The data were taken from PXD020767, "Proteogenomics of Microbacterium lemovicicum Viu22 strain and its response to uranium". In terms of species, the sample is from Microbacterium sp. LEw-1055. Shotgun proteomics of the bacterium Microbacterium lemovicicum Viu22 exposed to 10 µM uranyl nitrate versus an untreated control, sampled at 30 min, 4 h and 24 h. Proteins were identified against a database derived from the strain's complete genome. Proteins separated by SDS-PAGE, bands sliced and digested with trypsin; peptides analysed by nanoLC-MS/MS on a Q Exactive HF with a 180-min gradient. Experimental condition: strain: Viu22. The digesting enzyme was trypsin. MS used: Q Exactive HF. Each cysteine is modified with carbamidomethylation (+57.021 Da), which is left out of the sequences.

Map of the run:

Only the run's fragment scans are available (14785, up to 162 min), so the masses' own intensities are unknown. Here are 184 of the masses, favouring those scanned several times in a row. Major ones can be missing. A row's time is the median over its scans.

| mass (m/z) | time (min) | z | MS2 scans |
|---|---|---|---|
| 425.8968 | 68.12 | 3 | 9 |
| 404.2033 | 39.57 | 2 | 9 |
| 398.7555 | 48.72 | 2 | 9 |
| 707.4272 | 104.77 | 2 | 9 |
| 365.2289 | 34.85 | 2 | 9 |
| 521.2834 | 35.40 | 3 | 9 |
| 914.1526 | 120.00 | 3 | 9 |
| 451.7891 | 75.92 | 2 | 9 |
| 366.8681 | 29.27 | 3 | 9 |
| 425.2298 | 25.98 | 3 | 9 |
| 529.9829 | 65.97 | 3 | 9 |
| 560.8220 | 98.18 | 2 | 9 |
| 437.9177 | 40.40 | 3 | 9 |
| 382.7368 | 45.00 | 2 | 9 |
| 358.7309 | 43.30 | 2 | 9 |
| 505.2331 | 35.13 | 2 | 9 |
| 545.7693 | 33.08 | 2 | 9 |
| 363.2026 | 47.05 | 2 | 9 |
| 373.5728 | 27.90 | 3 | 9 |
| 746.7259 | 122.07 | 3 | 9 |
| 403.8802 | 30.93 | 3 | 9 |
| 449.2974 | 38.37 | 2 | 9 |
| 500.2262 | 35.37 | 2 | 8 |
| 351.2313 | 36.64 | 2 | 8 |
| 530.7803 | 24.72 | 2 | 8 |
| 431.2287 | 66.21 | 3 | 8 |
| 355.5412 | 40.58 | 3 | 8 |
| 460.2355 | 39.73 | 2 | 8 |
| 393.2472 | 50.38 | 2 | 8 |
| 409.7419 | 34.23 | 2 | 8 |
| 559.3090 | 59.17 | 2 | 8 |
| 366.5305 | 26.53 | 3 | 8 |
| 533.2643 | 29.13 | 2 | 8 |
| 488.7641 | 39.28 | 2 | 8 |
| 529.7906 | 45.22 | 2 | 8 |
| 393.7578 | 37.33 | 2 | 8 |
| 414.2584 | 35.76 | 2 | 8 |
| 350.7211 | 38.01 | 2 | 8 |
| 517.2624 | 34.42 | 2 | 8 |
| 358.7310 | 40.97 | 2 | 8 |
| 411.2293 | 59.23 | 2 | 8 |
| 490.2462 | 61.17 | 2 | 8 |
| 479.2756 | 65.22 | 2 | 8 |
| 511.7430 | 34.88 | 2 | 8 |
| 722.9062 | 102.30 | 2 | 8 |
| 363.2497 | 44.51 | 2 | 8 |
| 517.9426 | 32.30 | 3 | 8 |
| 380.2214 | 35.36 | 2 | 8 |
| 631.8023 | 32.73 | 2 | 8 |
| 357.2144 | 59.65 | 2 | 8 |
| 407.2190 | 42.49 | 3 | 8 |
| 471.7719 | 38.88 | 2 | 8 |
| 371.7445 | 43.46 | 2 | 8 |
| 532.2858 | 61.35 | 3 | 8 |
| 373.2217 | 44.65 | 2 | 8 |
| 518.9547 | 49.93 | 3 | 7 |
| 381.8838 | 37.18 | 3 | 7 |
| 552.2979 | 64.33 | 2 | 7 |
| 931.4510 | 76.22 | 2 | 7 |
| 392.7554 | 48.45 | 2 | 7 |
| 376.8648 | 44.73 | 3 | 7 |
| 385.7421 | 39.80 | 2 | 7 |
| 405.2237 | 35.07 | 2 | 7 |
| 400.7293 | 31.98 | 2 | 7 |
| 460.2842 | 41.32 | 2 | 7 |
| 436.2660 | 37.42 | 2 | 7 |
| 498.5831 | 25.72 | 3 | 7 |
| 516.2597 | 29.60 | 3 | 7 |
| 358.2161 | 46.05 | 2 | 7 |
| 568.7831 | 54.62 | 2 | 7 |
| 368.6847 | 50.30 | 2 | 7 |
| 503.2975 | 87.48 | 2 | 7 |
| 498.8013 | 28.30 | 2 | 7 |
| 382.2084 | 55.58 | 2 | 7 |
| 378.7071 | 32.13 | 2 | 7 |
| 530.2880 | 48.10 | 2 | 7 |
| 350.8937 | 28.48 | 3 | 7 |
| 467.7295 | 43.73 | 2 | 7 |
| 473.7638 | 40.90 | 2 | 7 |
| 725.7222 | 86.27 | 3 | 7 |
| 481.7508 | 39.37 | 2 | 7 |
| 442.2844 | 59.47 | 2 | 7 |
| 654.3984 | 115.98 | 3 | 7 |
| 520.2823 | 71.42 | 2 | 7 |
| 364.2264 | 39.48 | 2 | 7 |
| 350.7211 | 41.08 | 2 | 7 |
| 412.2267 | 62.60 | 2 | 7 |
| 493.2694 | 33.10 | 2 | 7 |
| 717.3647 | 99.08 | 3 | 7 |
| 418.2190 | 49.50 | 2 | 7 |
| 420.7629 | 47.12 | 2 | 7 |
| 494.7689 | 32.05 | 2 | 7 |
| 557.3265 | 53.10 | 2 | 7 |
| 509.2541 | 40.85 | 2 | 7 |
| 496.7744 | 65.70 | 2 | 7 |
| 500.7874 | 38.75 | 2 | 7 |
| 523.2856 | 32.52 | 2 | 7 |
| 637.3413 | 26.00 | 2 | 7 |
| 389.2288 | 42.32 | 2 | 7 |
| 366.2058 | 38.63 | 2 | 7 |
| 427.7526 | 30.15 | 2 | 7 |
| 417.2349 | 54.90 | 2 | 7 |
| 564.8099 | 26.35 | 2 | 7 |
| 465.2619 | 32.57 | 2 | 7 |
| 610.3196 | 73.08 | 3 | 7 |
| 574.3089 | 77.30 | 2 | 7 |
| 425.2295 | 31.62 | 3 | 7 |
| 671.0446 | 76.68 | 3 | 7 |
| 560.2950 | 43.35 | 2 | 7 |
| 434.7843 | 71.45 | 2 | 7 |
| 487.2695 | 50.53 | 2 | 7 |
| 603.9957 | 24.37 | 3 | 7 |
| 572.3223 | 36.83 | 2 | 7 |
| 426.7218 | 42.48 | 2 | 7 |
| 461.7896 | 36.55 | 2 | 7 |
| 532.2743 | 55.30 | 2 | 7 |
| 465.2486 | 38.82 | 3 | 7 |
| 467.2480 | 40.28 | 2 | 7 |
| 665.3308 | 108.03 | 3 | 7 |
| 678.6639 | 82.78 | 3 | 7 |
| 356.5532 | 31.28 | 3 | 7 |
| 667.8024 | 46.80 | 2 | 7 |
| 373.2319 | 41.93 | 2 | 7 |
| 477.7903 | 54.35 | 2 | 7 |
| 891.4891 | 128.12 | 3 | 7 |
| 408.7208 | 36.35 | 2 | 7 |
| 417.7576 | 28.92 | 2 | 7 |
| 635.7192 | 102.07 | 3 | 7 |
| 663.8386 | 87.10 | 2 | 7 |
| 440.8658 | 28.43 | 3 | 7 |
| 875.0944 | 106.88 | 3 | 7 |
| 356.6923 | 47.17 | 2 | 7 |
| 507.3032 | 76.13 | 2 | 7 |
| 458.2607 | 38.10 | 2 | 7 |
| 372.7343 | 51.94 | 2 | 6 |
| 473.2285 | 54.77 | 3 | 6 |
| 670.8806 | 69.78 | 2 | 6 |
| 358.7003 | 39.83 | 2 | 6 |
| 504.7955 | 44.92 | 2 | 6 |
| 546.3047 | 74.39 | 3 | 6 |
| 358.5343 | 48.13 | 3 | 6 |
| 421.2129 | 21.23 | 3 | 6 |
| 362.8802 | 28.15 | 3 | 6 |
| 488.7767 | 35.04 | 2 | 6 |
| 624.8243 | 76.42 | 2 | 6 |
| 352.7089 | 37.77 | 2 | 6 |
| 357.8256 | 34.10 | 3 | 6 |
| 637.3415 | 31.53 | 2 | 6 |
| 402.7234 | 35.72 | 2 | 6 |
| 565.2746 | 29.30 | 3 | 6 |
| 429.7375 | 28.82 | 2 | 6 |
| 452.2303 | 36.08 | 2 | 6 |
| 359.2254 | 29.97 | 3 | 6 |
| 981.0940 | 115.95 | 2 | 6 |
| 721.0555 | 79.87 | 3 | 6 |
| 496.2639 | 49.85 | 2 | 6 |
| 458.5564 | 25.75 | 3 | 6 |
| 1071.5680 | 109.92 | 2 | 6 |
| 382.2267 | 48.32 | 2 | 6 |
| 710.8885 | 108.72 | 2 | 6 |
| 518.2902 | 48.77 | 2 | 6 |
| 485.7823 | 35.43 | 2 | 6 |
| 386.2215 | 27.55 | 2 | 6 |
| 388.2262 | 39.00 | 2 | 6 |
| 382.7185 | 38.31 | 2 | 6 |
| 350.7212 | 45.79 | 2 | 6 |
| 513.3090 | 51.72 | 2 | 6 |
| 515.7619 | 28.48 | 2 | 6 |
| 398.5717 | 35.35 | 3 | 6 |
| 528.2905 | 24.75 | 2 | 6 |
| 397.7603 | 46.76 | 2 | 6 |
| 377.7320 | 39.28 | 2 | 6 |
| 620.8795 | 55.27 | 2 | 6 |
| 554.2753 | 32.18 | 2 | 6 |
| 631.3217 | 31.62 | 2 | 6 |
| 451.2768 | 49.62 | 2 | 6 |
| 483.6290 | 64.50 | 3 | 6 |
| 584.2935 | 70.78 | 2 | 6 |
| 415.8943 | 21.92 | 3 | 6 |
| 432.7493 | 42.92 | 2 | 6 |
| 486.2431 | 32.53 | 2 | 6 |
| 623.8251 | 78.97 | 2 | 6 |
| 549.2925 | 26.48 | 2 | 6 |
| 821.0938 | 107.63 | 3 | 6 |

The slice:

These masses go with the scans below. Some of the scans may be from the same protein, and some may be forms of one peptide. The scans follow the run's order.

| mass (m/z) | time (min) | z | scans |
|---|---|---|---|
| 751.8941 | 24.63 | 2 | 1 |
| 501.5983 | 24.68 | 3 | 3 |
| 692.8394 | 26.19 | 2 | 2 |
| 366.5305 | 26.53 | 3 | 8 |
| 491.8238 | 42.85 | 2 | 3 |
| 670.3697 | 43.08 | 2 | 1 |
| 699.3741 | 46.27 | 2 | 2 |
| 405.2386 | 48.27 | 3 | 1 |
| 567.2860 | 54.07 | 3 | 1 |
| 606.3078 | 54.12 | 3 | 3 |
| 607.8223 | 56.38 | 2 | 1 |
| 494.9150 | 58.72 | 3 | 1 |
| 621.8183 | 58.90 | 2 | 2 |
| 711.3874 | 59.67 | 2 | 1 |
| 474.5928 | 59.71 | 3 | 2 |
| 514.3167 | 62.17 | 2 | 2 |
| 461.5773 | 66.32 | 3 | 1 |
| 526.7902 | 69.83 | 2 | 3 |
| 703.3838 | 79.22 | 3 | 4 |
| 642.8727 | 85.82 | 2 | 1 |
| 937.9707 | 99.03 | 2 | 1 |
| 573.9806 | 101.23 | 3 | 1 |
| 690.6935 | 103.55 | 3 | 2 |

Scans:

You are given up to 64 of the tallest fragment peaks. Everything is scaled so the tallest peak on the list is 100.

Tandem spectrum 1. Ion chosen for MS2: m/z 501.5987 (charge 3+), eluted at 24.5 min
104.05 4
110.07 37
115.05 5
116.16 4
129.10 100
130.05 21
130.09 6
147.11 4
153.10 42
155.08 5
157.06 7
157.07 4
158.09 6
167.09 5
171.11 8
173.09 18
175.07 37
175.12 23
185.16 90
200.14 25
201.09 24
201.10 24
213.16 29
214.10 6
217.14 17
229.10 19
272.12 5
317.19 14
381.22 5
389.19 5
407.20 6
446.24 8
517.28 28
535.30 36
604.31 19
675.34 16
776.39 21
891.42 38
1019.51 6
First choice: IVAEAKDTASAEAAR - 99%
Identified fragments: 185.16 a2, 891.42 y9, 213.16 b2, 175.12 y1, 776.39 y8, 604.31 y6, 675.34 y7, 317.19 y3, 446.24 y4, 407.20 y12 3+, 158.09 y1-NH3, 1019.51 y10, 272.12 int AEA

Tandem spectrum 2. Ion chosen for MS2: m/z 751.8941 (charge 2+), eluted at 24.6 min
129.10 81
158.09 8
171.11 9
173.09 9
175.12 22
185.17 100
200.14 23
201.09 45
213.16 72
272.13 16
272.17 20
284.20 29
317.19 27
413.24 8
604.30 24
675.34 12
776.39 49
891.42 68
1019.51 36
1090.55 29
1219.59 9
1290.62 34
The same neutral mass as scan 1, at another charge and at about the same time. The peaks in common include scan 1's b2, y1, y3, y6, y7, y8, y9 and y10.
First choice: IVAEAKDTASAEAAR - 99%
Identified fragments: 185.17 a2, 213.16 b2, 891.42 y9, 776.39 y8, 201.09 int AE, 1019.51 y10, 1290.62 y13, 1090.55 y11, 284.20 b3, 317.19 y3, 604.30 y6, 200.14 int AK, 175.12 y1, 272.13 int AEA, 675.34 y7, 1219.59 y12, 171.11 int VA, 173.09 int TA, 158.09 y1-NH3, 413.24 b4

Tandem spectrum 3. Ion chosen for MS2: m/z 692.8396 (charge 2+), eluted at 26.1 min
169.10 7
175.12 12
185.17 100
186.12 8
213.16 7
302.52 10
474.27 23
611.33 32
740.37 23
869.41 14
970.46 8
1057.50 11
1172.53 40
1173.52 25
First choice: IVDSTEEHGLER - 99%
Identified fragments: 185.17 a2, 1172.53 y10, 611.33 y5, 474.27 y4, 740.37 y6, 869.41 y7, 175.12 y1, 1057.50 y9, 970.46 y8, 213.16 b2

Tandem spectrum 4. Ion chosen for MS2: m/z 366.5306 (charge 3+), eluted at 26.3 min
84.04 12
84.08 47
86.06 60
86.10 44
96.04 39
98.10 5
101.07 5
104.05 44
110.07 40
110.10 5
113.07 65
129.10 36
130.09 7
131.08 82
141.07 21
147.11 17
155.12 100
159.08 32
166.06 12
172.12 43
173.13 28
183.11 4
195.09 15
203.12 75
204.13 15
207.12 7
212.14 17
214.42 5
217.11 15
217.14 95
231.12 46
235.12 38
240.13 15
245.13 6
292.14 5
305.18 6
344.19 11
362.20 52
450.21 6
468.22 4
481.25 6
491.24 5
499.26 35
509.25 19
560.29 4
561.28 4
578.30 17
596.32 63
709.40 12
First choice: GTVMLPHGTGK - 99%
Identified fragments: 131.08 a2, 596.32 y6, 362.20 y4, 84.08 imm K-NH3, 86.10 imm L/I, 104.05 imm M, 110.07 imm H, 129.10 y1-H2O, 499.26 y5, 159.08 b2, 141.07 b2-H2O, 147.11 y1, 578.30 y6-H2O, 240.13 b3-H2O, 204.13 y2, 709.40 y7, 344.19 y4-H2O, 130.09 y1-NH3, 305.18 y3, 450.21 int PHGTG, 481.25 y5-H2O, 292.14 int PHG

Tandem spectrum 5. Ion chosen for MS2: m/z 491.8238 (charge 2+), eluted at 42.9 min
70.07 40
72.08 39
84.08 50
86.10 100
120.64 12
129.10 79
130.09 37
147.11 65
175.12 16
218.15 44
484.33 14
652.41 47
First choice: TRLIPAIAK - 99%
Identified fragments: 86.10 imm L/I, 129.10 y1-H2O, 147.11 y1, 84.08 imm K-NH3, 652.41 b6, 218.15 y2, 70.07 imm P, 130.09 y1-NH3, 484.33 b4

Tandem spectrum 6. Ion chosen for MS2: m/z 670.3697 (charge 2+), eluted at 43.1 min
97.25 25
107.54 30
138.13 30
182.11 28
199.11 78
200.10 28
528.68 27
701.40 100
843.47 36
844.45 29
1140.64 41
First choice: AQPTVAAPIASASR - 60%
Identified fragments: 701.40 y7, 199.11 int PT, 1140.64 y12, 843.47 y9, 200.10 b2

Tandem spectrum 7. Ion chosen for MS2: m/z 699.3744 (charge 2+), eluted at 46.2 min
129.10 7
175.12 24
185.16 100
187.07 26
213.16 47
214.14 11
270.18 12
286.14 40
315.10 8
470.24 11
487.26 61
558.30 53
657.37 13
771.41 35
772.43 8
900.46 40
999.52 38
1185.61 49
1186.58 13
First choice: IVGEVENVAPGASR - 99%
Identified fragments: 185.16 a2, 487.26 y5, 558.30 y6, 213.16 b2, 286.14 int VGE, 900.46 y9, 999.52 y10, 771.41 y8, 187.07 int GE, 175.12 y1, 657.37 y7, 270.18 b3, 470.24 y5-NH3

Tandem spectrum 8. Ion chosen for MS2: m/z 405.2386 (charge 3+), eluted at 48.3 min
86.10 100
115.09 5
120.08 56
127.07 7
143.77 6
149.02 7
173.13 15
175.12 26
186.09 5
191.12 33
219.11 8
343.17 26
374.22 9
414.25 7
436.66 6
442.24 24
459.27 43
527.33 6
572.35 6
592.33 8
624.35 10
First choice: ARDVLSLGQVR - 99%
Identified fragments: 86.10 imm L/I, 459.27 y4, 175.12 y1, 343.17 b3, 442.24 b4, 624.35 b6-H2O, 414.25 a4, 572.35 y5, 186.09 int GQ

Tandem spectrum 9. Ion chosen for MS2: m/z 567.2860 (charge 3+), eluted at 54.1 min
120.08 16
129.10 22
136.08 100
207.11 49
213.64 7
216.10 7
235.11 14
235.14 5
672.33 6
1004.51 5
First choice: AYVSQFGFKGPDQQK - 60%
Identified fragments: 136.08 imm Y, 207.11 a2, 129.10 y1-H2O, 120.08 imm F, 235.11 b2, 216.10 int SQ, 672.33 y6, 1004.51 y9

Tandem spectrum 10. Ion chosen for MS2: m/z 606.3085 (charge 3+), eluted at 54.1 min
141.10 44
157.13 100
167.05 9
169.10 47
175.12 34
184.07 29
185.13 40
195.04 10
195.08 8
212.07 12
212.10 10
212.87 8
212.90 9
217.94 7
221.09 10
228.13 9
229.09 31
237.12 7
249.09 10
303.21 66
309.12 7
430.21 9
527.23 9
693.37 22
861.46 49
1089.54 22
First choice: ALNNPAFNNPAFQDKR - 90%
Identified fragments: 157.13 a2, 303.21 y2, 861.46 y7, 169.10 int PA, 141.10 int PA-CO, 185.13 b2, 175.12 y1, 229.09 int NN, 1089.54 y9, 693.37 y5, 212.10 int NP, 228.13 int LN, 430.21 int NPAF

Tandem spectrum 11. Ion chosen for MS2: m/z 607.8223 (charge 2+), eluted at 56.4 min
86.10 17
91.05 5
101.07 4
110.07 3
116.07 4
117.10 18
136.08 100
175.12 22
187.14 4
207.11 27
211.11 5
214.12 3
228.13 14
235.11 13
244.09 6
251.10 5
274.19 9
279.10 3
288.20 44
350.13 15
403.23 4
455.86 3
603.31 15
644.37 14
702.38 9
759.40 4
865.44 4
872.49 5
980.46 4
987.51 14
First choice: VQDLDLQEVR - 99%
Identified fragments: 175.12 y1, 86.10 imm L/I, 644.37 y5, 987.51 y8, 228.13 b2, 274.19 y2, 211.11 b2-NH3, 872.49 y7, 759.40 y6, 403.23 y3, 101.07 imm Q
Likely interfering peptide: YADYVAEDIR, charge 2, m/z 607.79; its peaks: 235.11 b2, 288.20 y2, 350.13 b3, 603.31 y5, 702.38 y6, 865.44 y7

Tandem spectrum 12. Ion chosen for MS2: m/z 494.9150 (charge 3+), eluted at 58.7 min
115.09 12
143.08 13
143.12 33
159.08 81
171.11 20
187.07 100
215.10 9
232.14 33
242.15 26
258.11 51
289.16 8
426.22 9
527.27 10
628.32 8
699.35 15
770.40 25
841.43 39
First choice: DAVDAAVAAATTHGGR - 99%
Identified fragments: 187.07 b2, 159.08 a2, 258.11 int DAA, 841.43 y9, 143.12 int AV-CO, 232.14 y2, 242.15 int AAV, 770.40 y8, 171.11 int AV, 699.35 y7, 143.08 int AA, 115.09 int AA-CO, 527.27 y5, 215.10 int VD, 426.22 y4, 628.32 y6, 289.16 y3

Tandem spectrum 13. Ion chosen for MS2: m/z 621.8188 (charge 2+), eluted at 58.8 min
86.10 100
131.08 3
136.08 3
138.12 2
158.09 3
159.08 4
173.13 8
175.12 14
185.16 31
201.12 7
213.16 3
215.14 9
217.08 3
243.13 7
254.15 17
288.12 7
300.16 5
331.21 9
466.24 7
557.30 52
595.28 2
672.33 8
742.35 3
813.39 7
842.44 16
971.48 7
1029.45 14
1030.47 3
First choice: ASLEGIDPEGVR - 99%
Identified fragments: 86.10 imm L/I, 557.30 y5, 254.15 b3-H2O, 842.44 y8, 175.12 y1, 331.21 y3, 215.14 int LE-CO, 173.13 int SL-CO, 672.33 y6, 971.48 y9, 243.13 int LE, 201.12 int SL, 300.16 int LEG, 159.08 b2, 158.09 y1-NH3, 131.08 a2

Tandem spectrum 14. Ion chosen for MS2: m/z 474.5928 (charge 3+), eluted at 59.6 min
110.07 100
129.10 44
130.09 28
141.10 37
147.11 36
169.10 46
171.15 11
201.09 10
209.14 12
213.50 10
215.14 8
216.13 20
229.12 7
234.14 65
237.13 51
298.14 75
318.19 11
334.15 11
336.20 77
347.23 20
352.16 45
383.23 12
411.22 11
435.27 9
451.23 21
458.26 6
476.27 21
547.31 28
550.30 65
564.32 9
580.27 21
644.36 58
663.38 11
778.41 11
First choice: VVHVDIDPAEISK - 98%
Identified fragments: 110.07 imm H, 336.20 b3, 298.14 int PAE, 234.14 y2, 550.30 b5, 644.36 y6, 237.13 int VH, 169.10 int PA, 352.16 int HVD, 129.10 y1-H2O, 141.10 int PA-CO, 147.11 y1, 130.09 y1-NH3, 547.31 y5, 451.23 int VHVD, 476.27 y4, 347.23 y3, 216.13 y2-H2O, 209.14 int VH-CO, 318.19 b3-H2O, 778.41 b7, 171.15 a2, 411.22 int PAEI, 663.38 b6, 201.09 int AE, 435.27 b4, 229.12 int DI, 458.26 y4-H2O

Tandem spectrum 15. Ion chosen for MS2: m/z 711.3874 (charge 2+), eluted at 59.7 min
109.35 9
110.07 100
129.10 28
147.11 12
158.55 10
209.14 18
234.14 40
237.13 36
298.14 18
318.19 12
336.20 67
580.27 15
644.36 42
Same neutral mass as scan 14, at another charge and at about the same time. Recurring here: scan 14's b3, y1, y2 and y6.
First choice: VVHVDIDPAEISK - 90%
Identified fragments: 110.07 imm H, 336.20 b3, 644.36 y6, 234.14 y2, 237.13 int VH, 129.10 y1-H2O, 298.14 int PAE, 209.14 int VH-CO, 318.19 b3-H2O, 147.11 y1

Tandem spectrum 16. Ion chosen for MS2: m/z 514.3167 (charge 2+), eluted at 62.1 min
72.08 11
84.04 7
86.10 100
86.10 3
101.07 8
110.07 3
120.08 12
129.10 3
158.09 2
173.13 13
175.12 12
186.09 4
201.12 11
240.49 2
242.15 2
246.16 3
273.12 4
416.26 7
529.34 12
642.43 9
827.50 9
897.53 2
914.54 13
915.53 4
First choice: ISGQLIQLR - 99%
Identified fragments: 86.10 imm L/I, 914.54 y8, 173.13 a2, 529.34 y4, 175.12 y1, 201.12 b2, 827.50 y7, 642.43 y5, 101.07 imm Q, 416.26 y3, 84.04 imm Q-NH3, 273.12 int SGQ, 186.09 int GQ, 242.15 int QL, 158.09 y1-NH3

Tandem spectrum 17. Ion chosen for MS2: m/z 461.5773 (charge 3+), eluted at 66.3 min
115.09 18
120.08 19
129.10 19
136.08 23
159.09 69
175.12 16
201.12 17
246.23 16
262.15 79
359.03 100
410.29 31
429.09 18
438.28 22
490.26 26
First choice: RPALPDGWLDSR - 90%
Identified fragments: 262.15 y2, 159.09 imm W, 410.29 a4, 490.26 y4, 438.28 b4, 175.12 y1

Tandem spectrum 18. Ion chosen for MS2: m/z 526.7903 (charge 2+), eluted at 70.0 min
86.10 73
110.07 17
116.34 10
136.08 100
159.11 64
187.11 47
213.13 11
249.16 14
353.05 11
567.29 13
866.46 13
First choice: SVVSLASSFR - 60%
Identified fragments: 86.10 imm L/I, 159.11 a2, 187.11 b2, 866.46 y8, 567.29 y5

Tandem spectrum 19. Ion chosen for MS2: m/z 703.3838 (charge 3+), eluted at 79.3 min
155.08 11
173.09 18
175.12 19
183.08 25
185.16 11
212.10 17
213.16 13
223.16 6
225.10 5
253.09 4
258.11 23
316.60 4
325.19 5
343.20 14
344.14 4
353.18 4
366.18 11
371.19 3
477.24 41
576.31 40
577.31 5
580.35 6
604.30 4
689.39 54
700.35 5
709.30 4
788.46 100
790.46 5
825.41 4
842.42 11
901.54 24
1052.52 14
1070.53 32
First choice: EAGIKVEDIDHIVLVGGSTR - 99%
Identified fragments: 788.46 y8, 689.39 y7, 477.24 y5, 576.31 y6, 1070.53 b10, 183.08 b2-H2O, 901.54 y9, 258.11 b3, 175.12 y1, 173.09 a2, 1052.52 b10-H2O, 343.20 a4, 213.16 int IV, 366.18 int IDH, 842.42 b8, 185.16 int IV-CO, 580.35 b6-H2O, 577.31 y11 2+, 225.10 int DH-CO, 253.09 int DH, 604.30 b11 2+, 344.14 int VED, 353.18 b4-H2O, 371.19 b4

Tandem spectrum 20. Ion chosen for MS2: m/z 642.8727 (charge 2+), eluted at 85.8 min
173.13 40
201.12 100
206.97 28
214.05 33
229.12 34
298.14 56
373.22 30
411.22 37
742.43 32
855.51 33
First choice: GAVTRGSLLGPTR - 90%; alternatively DLSLLVAAQPTR selected as M+1 - 5%
Identified fragments for the first candidate: 855.51 b9, 742.43 b8, 373.22 y3

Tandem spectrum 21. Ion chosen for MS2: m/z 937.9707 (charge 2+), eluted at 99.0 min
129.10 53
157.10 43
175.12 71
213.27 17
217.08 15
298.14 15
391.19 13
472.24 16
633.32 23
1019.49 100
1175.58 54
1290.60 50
First choice: GVVDTIDGVGTLDEITDR - 90%
Identified fragments: 1019.49 y9, 175.12 y1, 1175.58 y11, 129.10 a2, 1290.60 y12, 157.10 b2, 633.32 y5, 472.24 b5, 217.08 int DT, 391.19 y3

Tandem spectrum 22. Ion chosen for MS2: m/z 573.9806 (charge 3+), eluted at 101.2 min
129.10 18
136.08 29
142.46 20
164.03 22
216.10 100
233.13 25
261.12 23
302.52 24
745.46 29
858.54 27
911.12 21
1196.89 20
First choice: SQISDPYALLKDLTR - 60%
Identified fragments: 216.10 b2, 745.46 y6, 136.08 imm Y, 858.54 y7, 233.13 int PY-CO, 261.12 int PY

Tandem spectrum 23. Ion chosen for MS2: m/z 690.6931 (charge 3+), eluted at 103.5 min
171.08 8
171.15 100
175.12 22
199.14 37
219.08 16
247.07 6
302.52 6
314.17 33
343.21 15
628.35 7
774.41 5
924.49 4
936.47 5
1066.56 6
First choice: VVDMSDLGAVAAALEERPAR - 90%
Identified fragments: 171.15 a2, 199.14 b2, 314.17 b3, 175.12 y1, 219.08 int MS, 343.21 y3, 628.35 y5, 1066.56 y10-NH3, 247.07 int DM, 936.47 y18 2+, 924.49 y8-NH3

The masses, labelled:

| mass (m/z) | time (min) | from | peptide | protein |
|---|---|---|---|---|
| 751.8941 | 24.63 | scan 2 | IVAEAKDTASAEAAR | - |
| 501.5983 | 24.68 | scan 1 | IVAEAKDTASAEAAR | - |
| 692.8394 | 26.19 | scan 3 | IVDSTEEHGLER | - |
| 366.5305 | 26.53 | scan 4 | GTVMLPHGTGK | - |
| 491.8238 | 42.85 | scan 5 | TRLIPAIAK | - |
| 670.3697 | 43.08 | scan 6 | AQPTVAAPIASASR (uncertain) | - |
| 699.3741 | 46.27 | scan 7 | IVGEVENVAPGASR | Lipoprotein (A0A4Y3QIA0) |
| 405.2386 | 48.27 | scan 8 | ARDVLSLGQVR | - |
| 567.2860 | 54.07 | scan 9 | AYVSQFGFKGPDQQK (uncertain) | - |
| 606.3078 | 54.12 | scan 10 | ALNNPAFNNPAFQDKR | - |
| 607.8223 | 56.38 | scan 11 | VQDLDLQEVR | - |
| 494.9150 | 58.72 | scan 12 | DAVDAAVAAATTHGGR | - |
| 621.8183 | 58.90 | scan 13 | ASLEGIDPEGVR | - |
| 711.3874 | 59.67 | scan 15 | VVHVDIDPAEISK | Acetolactate synthase (A0A147F774) |
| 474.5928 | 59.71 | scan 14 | VVHVDIDPAEISK | Acetolactate synthase (A0A147F774) |
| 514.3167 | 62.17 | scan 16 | ISGQLIQLR | - |
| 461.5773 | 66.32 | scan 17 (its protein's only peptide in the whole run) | RPALPDGWLDSR | tRNA-dihydrouridine synthase (A0A147FBU2) (rests on one peptide) |
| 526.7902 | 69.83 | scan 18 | SVVSLASSFR (uncertain) | - |
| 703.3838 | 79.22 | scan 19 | EAGIKVEDIDHIVLVGGSTR | - |
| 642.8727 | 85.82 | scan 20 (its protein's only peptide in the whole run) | GAVTRGSLLGPTR | dinB (rests on one peptide) |
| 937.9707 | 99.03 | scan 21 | GVVDTIDGVGTLDEITDR | - |
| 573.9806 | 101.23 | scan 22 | SQISDPYALLKDLTR (uncertain) | - |
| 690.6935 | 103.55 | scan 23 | VVDMSDLGAVAAALEERPAR | - |